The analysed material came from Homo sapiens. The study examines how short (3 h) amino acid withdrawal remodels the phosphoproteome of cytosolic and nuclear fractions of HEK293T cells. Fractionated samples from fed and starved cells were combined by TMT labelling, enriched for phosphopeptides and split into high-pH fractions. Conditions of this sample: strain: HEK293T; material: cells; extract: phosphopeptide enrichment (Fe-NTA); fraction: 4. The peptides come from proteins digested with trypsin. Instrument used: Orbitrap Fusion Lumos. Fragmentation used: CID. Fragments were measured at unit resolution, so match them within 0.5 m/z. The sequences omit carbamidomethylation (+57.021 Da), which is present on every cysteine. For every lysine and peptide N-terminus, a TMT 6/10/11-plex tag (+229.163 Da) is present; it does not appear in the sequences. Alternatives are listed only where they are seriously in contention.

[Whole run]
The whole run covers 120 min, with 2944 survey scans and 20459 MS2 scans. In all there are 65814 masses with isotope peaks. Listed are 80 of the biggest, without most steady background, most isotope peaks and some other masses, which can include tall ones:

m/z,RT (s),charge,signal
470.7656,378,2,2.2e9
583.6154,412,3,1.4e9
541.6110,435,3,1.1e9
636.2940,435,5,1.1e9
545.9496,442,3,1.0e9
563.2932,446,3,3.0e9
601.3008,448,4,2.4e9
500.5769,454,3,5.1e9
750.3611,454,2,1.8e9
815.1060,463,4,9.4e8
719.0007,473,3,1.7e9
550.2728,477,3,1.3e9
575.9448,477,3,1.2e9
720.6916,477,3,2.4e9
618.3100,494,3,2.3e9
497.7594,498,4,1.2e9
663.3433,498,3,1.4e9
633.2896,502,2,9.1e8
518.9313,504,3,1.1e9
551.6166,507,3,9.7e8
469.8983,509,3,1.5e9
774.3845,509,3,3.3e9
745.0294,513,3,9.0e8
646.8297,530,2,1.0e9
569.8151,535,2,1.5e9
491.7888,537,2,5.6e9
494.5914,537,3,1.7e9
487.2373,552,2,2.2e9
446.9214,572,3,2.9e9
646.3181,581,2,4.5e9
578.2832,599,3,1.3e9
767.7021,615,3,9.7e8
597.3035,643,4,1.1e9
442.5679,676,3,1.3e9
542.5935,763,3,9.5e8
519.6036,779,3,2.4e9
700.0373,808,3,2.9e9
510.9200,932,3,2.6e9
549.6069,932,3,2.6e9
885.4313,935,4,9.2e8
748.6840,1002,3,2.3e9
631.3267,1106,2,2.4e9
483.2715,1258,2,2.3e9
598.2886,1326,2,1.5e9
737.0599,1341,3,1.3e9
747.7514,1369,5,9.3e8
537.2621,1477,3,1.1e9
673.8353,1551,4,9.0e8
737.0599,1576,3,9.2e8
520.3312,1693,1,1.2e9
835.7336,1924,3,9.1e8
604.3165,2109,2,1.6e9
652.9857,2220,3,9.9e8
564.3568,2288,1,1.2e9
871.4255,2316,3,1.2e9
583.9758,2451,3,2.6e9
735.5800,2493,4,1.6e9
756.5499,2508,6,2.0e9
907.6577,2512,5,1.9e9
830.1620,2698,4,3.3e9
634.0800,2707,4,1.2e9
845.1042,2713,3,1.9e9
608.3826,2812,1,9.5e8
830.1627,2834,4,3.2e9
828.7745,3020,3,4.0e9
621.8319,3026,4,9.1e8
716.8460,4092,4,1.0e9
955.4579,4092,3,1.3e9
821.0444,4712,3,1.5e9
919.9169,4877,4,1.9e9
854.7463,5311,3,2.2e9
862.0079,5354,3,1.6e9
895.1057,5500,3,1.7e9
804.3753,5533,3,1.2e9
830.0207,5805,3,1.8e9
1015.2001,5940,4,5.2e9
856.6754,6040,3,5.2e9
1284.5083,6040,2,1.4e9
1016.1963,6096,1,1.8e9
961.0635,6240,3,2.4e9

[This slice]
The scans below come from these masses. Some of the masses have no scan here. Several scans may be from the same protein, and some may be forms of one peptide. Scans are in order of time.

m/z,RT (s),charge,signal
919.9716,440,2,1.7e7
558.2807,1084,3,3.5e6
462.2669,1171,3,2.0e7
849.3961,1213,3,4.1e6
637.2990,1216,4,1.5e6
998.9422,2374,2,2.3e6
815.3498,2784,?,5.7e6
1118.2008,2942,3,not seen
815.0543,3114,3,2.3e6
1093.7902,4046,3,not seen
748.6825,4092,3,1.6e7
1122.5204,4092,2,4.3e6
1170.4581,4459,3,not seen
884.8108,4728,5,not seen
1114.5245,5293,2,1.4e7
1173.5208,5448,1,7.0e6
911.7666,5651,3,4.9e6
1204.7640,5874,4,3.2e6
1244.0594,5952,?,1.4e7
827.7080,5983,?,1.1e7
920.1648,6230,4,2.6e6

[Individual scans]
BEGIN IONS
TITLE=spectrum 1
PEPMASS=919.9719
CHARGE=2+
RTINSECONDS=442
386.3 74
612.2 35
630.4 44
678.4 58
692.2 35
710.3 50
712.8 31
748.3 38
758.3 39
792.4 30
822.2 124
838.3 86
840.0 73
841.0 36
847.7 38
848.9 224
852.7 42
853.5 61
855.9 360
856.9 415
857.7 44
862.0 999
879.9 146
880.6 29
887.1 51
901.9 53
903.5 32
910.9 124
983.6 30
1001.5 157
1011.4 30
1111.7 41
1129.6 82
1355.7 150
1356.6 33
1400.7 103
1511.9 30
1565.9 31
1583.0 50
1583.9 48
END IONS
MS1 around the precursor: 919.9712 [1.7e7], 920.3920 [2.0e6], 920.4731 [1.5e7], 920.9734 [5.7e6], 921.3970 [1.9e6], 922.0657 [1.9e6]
Suggested sequence: SS(ph)PEQPRPSTSK [0.90]
Protein: Protein PML (PML, P29590)
Fragment assignments: 386.3 b2-H3PO4; 612.2 b4-H3PO4; 678.4 y10++; 692.2 b4-H2O; 710.3 b4; 712.8 y11-H3PO4++; 748.3 y5; 838.3 b5; 910.9 p-H2O++; 983.6 y7-H2O; 1001.5 y7; 1111.7 y8-H2O; 1129.6 y8; 1355.7 y10; 1356.6 y10 13C

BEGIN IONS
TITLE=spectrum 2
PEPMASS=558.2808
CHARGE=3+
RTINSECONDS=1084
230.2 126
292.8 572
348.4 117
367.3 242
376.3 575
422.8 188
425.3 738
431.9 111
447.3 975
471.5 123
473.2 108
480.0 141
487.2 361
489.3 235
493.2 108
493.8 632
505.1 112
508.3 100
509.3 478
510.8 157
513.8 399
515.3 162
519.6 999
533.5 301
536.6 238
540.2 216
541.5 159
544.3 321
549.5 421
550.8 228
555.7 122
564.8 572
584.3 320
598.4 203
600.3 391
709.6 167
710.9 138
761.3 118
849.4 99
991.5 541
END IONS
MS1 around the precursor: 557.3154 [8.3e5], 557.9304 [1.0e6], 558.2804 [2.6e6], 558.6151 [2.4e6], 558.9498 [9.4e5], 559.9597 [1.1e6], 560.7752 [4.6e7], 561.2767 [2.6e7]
Suggested sequence: DAVT(ph)YTEHAK [0.80]; alternatively DAVTYT(ph)EHAK [0.20]
Positional isomers that this scan does not fully resolve.
Protein: Histone H4 (H4C1, P62805)
Fragment assignments (best match): 292.8 y3++; 376.3 y1; 431.9 b6-H3PO4++; 447.3 y2; 487.2 a3; 489.3 y6++; 515.3 b3; 564.8 b8-H3PO4++; 584.3 y3; 598.4 b4-H3PO4; 600.3 b9-H3PO4++; 991.5 b7-H3PO4

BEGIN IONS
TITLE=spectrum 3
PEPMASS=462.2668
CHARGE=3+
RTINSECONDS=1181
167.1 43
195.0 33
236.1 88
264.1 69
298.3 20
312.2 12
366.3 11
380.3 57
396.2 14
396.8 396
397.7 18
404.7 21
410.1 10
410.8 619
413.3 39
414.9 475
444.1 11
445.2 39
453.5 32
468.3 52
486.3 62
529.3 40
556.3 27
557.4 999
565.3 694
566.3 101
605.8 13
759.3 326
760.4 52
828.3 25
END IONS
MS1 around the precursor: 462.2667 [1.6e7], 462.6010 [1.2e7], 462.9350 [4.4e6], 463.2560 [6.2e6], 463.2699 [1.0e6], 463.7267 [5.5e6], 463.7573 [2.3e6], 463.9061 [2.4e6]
Suggested sequence: AAGGAPS(-h2o)PPPPVR [0.40]; alternatively other [0.60]
Protein: TBC1 domain family member 10B (TBC1D10B, Q4KMP7), if the peptide is right
Fragment assignments: 410.8 b8++; 414.9 y8++; 486.3 b4; 529.3 a5; 556.3 b11++; 557.4 b5; 565.3 y5; 566.3 y5 13C; 828.3 y8

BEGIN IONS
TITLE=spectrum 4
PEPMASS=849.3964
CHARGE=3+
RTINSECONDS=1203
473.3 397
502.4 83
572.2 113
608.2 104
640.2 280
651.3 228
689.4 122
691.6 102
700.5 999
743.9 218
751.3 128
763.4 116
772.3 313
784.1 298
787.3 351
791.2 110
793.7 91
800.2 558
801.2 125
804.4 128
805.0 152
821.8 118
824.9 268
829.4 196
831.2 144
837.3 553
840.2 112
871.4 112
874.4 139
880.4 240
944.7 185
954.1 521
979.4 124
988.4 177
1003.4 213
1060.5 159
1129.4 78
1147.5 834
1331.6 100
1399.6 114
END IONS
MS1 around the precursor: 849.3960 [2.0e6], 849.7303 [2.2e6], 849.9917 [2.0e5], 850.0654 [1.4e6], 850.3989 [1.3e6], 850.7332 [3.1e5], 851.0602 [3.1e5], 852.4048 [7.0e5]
Suggested sequence: SSPASSQEGSPSGDQQFS(ph)PK [0.99]
Protein: PAX-interacting protein 1 (PAXIP1, Q6ZW49)
Fragment assignments: 473.3 y2; 572.2 b4; 608.2 y8++; 640.2 y3; 651.3 y10-H3PO4++; 689.4 y4-H3PO4; 700.5 y10++; 743.9 y11++; 763.4 y12-H2O++; 772.3 y12++; 787.3 y4; 837.3 y13++; 871.4 b16-H2O++; 874.4 b7; 880.4 b16++; 954.1 b17++; 988.4 b18-H3PO4++ or y16++; 1003.4 b8; 1060.5 y7-H3PO4 or b9; 1129.4 b10-H2O; 1147.5 b10; 1331.6 b12; 1399.6 y10

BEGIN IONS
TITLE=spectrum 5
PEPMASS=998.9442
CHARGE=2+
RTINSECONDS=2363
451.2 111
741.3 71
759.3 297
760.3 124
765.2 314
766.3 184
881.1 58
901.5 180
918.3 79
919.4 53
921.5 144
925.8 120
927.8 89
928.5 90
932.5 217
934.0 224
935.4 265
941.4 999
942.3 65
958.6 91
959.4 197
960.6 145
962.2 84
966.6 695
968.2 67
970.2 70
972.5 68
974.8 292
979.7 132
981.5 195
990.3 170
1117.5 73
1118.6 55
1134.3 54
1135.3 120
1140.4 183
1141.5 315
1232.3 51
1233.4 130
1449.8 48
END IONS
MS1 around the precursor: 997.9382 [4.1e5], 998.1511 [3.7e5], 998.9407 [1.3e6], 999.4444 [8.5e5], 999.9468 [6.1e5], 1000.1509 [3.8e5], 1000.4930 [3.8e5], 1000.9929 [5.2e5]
Suggested sequence: GTNTSS(ph)PYDAGADYLR [0.60]; alternatively GTNTS(ph)SPYDAGADYLR [0.20]; alternatively GTNT(ph)SSPYDAGADYLR [0.10]; alternatively other [0.10]
Positional isomers that this scan does not fully resolve.
Protein: Zinc finger protein 280C (ZNF280C, Q8ND82)
Fragment assignments (best match): 451.2 y3; 759.3 b6-H3PO4; 760.3 b6-H3PO4 13C; 765.2 y7; 766.3 y7 13C; 1117.5 b8; 1118.6 b8 13C; 1134.3 b9-H3PO4; 1140.4 y10; 1232.3 b9

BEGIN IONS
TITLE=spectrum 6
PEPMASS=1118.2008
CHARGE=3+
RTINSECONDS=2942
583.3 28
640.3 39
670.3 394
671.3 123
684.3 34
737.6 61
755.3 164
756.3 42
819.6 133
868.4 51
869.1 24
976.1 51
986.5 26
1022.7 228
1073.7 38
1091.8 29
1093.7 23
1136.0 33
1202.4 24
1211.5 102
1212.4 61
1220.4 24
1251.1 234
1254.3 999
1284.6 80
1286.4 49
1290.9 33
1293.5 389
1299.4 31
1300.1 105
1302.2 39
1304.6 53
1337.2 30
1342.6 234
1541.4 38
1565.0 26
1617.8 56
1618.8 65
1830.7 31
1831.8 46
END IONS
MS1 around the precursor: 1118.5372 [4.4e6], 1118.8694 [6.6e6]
Suggested sequence: SEHTAPPPEEPTDKS(ph)PEAEDPLGVER [0.99]
Protein: Zinc finger protein 512B (ZNF512B, Q96KM6)
Fragment assignments: 583.3 b3; 670.3 y6; 671.3 y6 13C; 684.3 b4; 755.3 b5; 756.3 b5 13C; 819.6 y13-H3PO4++; 868.4 y13++; 976.1 y16-H3PO4++; 1022.7 b15-H3PO4++; 1136.0 b17-H3PO4++; 1211.5 y11; 1212.4 y11 13C; 1251.1 y20++; 1284.6 b19++; 1286.4 y22-H3PO4++; 1293.5 b20-H3PO4++; 1299.4 y21++; 1304.6 b10; 1342.6 b20++; 1617.8 b13; 1618.8 b13 13C

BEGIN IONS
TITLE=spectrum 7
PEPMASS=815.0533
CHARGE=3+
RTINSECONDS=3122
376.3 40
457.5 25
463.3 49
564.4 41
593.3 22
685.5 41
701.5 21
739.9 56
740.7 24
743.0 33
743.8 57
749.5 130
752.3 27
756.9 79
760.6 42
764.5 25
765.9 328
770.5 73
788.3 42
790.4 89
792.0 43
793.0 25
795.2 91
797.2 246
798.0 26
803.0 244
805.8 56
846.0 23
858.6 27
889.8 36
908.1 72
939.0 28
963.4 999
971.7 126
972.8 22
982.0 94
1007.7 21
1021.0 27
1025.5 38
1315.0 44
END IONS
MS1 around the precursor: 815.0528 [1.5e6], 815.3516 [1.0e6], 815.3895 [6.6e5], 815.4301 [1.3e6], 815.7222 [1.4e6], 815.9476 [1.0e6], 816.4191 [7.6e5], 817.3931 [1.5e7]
Suggested sequence: TYVDLTNEET(ph)TDSTTSK [0.30]; alternatively TYVDLTNEETT(ph)DSTTSK [0.30]; alternatively TYVDLT(ph)NEETTDSTTSK [0.20]; alternatively T(ph)YVDLTNEETTDSTTSK [0.10]; alternatively other [0.10]
Positional isomers that this scan does not fully resolve.
Protein: Tyrosyl-DNA phosphodiesterase 2 (TDP2, O95551)
Fragment assignments (best match): 376.3 y1; 463.3 y2; 564.4 y3; 593.3 b3; 739.9 b11-H3PO4++; 797.2 b12-H3PO4++; 803.0 y12-H2O++; 889.8 b13++; 982.0 b15-H2O++; 1025.5 b16-H2O++

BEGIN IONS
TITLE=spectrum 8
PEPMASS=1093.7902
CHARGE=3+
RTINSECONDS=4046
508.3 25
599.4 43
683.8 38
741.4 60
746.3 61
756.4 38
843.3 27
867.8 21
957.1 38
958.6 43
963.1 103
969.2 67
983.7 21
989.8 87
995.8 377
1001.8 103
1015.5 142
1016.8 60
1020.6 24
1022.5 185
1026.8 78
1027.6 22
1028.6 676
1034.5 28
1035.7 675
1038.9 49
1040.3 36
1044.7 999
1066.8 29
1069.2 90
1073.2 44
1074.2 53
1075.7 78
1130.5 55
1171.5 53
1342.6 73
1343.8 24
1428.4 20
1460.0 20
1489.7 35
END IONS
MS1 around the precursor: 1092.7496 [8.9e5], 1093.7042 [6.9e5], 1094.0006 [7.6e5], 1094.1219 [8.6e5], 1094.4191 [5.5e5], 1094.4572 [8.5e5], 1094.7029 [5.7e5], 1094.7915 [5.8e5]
Suggested sequence: SKGELMFDDS(ph)S(ph)DS(ph)S(ph)PEKQER [0.40]; alternatively S(ph)KGELMFDDS(ph)S(ph)DSS(ph)PEKQER [0.10]; alternatively other [0.50]
Positional isomers that this scan does not fully resolve.
Protein: PAX-interacting protein 1 (PAXIP1, Q6ZW49), if the peptide is right
Fragment assignments (best match): 508.3 y6++; 741.4 b9++; 1015.5 y6; 1035.7 b19+++

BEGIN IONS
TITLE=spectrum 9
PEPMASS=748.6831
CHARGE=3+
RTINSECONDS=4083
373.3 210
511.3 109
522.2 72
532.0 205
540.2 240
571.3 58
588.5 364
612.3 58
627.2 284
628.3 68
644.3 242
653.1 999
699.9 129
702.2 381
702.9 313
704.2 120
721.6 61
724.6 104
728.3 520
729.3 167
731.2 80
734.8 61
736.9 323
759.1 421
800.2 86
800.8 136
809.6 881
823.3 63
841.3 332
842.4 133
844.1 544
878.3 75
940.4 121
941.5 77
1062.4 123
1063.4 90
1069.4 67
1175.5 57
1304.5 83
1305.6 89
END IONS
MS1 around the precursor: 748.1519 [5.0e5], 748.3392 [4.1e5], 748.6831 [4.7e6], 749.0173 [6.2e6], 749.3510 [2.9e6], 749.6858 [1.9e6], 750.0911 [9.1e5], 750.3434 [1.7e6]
Suggested sequence: NINM(ox)DNDLEVLTSS(ph)PTR [0.90]
Protein: Ubiquitin carboxyl-terminal hydrolase 16 (USP16, Q9Y5T5)
Fragment assignments: 373.3 y3; 522.2 y4-H2O; 540.2 y4; 571.3 b3; 588.5 b8++; 627.2 y5; 628.3 y5 13C; 644.3 b9-H2O++ or b9-NH3++; 653.1 b9++; 702.2 b10++; 728.3 y6; 729.3 y6 13C; 759.1 b11++; 800.8 b12-H2O++ or b12-NH3++; 809.6 b12++; 823.3 y7-H2O; 841.3 y7; 844.1 b13-H2O++; 940.4 y8; 941.5 y8 13C; 1062.4 b7; 1063.4 b7 13C; 1069.4 y9; 1175.5 b8; 1304.5 b9

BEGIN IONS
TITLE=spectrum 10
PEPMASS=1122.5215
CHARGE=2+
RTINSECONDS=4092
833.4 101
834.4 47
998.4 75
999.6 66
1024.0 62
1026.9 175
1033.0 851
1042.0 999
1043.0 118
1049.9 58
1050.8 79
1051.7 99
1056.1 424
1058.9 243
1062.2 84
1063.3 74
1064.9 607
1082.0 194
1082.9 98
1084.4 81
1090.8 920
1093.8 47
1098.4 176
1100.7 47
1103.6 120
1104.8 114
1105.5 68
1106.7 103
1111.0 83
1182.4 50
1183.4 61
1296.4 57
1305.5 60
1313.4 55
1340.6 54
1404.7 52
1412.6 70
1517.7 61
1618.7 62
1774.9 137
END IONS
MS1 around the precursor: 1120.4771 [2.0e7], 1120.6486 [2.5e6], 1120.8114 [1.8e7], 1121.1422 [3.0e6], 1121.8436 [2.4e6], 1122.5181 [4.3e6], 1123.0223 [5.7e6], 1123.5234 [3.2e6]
Suggested sequence: NINM(ox)DNDLEVLTSS(ph)PTR [0.30]; alternatively NINM(ox)DNDLEVLTSSPT(ph)R [0.15]; alternatively NINM(ox)DNDLEVLTS(ph)SPTR [0.10]; alternatively NINM(ox)DNDLEVLT(ph)SSPTR [0.05]; alternatively other [0.40]
Positional isomers that this scan does not fully resolve.
Protein: Ubiquitin carboxyl-terminal hydrolase 16 (USP16, Q9Y5T5), if the peptide is right
Fragment assignments (best match): 833.4 b5; 834.4 b5 13C; 1062.2 b7; 1084.4 y10-H3PO4

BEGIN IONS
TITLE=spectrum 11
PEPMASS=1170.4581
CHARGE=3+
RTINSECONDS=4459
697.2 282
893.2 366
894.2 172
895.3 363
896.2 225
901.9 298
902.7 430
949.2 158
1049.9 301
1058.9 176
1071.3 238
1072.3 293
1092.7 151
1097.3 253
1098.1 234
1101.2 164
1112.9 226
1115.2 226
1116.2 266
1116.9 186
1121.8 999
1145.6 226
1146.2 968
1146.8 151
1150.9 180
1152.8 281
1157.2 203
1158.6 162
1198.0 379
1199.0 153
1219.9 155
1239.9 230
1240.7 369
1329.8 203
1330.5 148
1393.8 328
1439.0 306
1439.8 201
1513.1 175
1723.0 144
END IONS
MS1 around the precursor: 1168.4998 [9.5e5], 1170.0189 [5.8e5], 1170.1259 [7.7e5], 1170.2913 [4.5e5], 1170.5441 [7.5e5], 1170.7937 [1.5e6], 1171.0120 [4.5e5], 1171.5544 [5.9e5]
Suggested sequence: GGDGYDGGYGGFDDYGGYNNYGYGNDGFDDR selected as M+1 [0.20]; alternatively GGDGYDGGYGGFDDYGGYNN(deam)YGYGNDGFDDR [0.15]; alternatively GGDGYDGGYGGFDDYGGYN(deam)NYGYGNDGFDDR [0.15]; alternatively other [0.50]
Protein: Heterogeneous nuclear ribonucleoprotein H3 (HNRNPH3, P31942), if the peptide is right
Fragment assignments (best match): 895.3 y8; 896.2 y8 13C; 1049.9 b19-H2O++; 1058.9 b19++; 1071.3 b9; 1097.3 y10-H2O; 1115.2 y10; 1116.2 b20++; 1198.0 b21++; 1219.9 y22++; 1329.8 y24++

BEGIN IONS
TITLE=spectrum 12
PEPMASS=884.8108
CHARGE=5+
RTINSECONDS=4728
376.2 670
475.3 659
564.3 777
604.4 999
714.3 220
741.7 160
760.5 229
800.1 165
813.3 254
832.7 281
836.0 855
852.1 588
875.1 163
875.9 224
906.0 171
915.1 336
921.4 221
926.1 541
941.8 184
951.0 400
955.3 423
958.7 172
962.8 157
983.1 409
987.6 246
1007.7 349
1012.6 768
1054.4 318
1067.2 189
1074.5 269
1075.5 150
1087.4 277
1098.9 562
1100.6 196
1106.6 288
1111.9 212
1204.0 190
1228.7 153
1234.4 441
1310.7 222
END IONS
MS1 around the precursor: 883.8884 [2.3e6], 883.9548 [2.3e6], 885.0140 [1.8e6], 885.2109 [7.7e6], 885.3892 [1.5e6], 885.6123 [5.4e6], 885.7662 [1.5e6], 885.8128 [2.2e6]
Suggested sequence: unassigned

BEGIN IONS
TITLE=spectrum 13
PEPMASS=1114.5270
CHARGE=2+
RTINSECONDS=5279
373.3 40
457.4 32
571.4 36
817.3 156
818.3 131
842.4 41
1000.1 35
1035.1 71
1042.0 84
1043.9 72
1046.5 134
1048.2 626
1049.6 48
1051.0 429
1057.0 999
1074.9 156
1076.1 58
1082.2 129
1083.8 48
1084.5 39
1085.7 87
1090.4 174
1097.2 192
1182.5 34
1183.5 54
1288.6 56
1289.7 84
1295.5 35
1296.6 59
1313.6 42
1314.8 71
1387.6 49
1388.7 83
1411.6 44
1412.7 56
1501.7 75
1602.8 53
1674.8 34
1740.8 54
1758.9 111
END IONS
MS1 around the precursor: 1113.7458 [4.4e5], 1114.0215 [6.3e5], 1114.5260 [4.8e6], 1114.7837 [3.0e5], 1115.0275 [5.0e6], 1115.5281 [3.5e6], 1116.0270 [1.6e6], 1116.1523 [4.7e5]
Compared with scan 9, this peptide measures about 15.99 Da lighter. Shared peaks include scan 9's b3 and y3. Shifted by that mass: scan 9's b7 to 1046.5, b9 to 1288.6.
Suggested sequence: NINMDNDLEVLTSS(ph)PTR [0.60]; alternatively NINMDNDLEVLTS(ph)SPTR [0.15]; alternatively NINMDNDLEVLT(ph)SSPTR [0.10]; alternatively other [0.15]
Positional isomers that this scan does not fully resolve.
Protein: Ubiquitin carboxyl-terminal hydrolase 16 (USP16, Q9Y5T5)
Fragment assignments (best match): 373.3 y3; 457.4 b2; 571.4 b3; 817.3 b5; 842.4 y8-H3PO4; 1046.5 b7; 1084.5 y10-H3PO4; 1182.5 y10; 1288.6 b9; 1313.6 y12-H3PO4; 1387.6 b10; 1411.6 y12

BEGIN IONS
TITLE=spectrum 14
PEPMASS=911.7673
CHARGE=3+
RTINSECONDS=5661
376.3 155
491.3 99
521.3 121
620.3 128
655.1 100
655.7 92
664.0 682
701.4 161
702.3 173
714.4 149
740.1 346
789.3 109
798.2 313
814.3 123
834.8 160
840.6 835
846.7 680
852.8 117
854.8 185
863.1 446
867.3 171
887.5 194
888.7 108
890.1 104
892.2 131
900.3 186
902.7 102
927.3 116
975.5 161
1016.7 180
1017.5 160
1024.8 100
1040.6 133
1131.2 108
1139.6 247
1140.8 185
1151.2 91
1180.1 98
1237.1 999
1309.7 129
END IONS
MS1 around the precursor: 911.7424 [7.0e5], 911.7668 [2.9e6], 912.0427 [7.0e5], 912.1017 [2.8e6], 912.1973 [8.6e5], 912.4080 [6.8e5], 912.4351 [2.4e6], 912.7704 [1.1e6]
Suggested sequence: LGSLTPEIVS(ph)TPSS(ph)PEEEDK [0.55]; alternatively LGSLTPEIVST(ph)PSS(ph)PEEEDK [0.25]; alternatively LGSLTPEIVS(ph)TPS(ph)SPEEEDK [0.05]
Positional isomers that this scan does not fully resolve.
Protein: UBX domain-containing protein 2B (UBXN2B, Q14CS0)
Fragment assignments (best match): 376.3 y1; 491.3 y2; 620.3 y3; 655.7 b11-H3PO4++; 664.0 y9++; 701.4 b5; 714.4 y10++; 798.2 y11++ or b6; 854.8 y13-H3PO4++; 927.3 b7; 975.5 y6; 1040.6 b8; 1139.6 b9

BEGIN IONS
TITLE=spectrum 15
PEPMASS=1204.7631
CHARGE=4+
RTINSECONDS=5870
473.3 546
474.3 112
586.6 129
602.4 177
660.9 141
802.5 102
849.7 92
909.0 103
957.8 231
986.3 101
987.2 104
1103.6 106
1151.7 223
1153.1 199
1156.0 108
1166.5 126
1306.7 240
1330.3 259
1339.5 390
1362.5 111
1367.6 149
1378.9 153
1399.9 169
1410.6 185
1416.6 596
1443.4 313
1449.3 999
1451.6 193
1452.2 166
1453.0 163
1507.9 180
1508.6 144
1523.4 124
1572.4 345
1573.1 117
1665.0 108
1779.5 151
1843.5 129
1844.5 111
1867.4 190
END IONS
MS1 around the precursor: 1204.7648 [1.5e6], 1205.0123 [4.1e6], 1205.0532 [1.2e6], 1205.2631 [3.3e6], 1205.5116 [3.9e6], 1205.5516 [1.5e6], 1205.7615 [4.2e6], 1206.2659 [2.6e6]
Suggested sequence: SKPASDYLNFDS(ph)DS(ph)GQES(ph)EEEGAGEDLEEEASLEPK [0.15]; alternatively SKPAS(ph)DYLNFDS(ph)DSGQES(ph)EEEGAGEDLEEEASLEPK [0.05]; alternatively SKPAS(ph)DYLNFDS(ph)DS(ph)GQESEEEGAGEDLEEEASLEPK [0.05]; alternatively SKPAS(ph)DYLNFDSDS(ph)GQES(ph)EEEGAGEDLEEEASLEPK [0.05]; alternatively other [0.70]
Positional isomers that this scan does not fully resolve.
Protein: Probable RNA-binding protein 19 (RBM19, Q9Y4C8), if the peptide is right
Fragment assignments (best match): 473.3 y2; 474.3 y2 13C; 602.4 y3; 660.9 b8++; 802.5 y5; 1166.5 b16++; 1378.9 b19++; 1410.6 y23-H2O++; 1443.4 b20++; 1507.9 b21++; 1665.0 b25++; 1843.5 b28++

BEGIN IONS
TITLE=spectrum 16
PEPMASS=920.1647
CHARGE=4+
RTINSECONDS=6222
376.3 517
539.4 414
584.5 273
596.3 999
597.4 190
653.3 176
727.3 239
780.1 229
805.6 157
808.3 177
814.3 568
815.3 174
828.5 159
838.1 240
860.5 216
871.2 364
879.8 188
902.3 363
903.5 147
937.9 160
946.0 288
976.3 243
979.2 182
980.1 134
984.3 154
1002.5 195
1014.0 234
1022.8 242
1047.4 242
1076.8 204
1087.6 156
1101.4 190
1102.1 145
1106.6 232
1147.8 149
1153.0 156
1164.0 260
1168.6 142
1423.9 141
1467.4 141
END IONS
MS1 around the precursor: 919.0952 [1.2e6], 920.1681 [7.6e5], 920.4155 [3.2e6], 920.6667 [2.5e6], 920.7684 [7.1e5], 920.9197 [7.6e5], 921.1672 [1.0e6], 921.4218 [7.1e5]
Suggested sequence: GSPLS(ph)PQSS(ph)IDSELSTSELEDDSISMGYK [0.20]; alternatively GSPLS(ph)PQS(ph)SIDSELSTSELEDDSISMGYK [0.15]; alternatively GSPLS(ph)PQSSIDS(ph)ELSTSELEDDSISMGYK [0.15]; alternatively GS(ph)PLSPQSS(ph)IDSELSTSELEDDSISMGYK [0.05]; alternatively other [0.45]
Positional isomers that this scan does not fully resolve.
Protein: SLAIN motif-containing protein 1 (SLAIN1, Q8ND83), if the peptide is right
Fragment assignments (best match): 376.3 y1; 539.4 y2; 584.5 b4; 596.3 y3; 597.4 y3 13C; 653.3 b5-H3PO4; 727.3 y4; 808.3 y12++; 814.3 y5; 815.3 y5 13C; 838.1 b13++; 902.3 y14++; 937.9 b15++; 946.0 y15++; 976.3 b7; 1002.5 y16++; 1047.4 b18-H3PO4++; 1087.6 b18-H2O++; 1153.0 b19++; 1423.9 b24-H2O++

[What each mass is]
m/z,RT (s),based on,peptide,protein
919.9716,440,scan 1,SS(ph)PEQPRPSTSK,PML
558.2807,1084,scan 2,DAVT(ph)YTEHAK (site uncertain),H4C1
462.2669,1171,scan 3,AAGGAPS(-h2o)PPPPVR (only a guess),"TBC1D10B, if the peptide is right"
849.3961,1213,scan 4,SSPASSQEGSPSGDQQFS(ph)PK,PAXIP1
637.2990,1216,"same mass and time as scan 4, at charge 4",SSPASSQEGSPSGDQQFS(ph)PK,PAXIP1
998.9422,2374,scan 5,GTNTSS(ph)PYDAGADYLR (site uncertain),ZNF280C
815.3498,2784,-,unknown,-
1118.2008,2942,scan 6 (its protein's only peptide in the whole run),SEHTAPPPEEPTDKS(ph)PEAEDPLGVER,ZNF512B (rests on one peptide)
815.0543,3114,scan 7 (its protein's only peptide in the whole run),TYVDLTNEET(ph)TDSTTSK (site uncertain),TDP2 (rests on one peptide)
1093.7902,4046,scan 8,SKGELMFDDS(ph)S(ph)DS(ph)S(ph)PEKQER (only a guess),"PAXIP1, if the peptide is right"
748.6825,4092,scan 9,NINM(ox)DNDLEVLTSS(ph)PTR,USP16
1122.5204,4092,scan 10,NINM(ox)DNDLEVLTSS(ph)PTR (only a guess),"USP16, if the peptide is right"
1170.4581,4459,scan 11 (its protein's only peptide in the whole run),GGDGYDGGYGGFDDYGGYNNYGYGNDGFDDR selected as M+1 (only a guess),"HNRNPH3, if the peptide is right (rests on one peptide)"
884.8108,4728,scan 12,unknown,-
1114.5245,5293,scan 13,NINMDNDLEVLTSS(ph)PTR (site uncertain),USP16
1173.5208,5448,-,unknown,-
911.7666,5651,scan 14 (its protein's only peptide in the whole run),LGSLTPEIVS(ph)TPSS(ph)PEEEDK (site uncertain),UBXN2B (rests on one peptide)
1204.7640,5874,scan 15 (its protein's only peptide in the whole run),SKPASDYLNFDS(ph)DS(ph)GQES(ph)EEEGAGEDLEEEASLEPK (only a guess),"RBM19, if the peptide is right (rests on one peptide)"
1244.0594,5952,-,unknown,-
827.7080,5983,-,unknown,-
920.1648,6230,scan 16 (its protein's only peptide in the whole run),GSPLS(ph)PQSS(ph)IDSELSTSELEDDSISMGYK (only a guess),"SLAIN1, if the peptide is right (rests on one peptide)"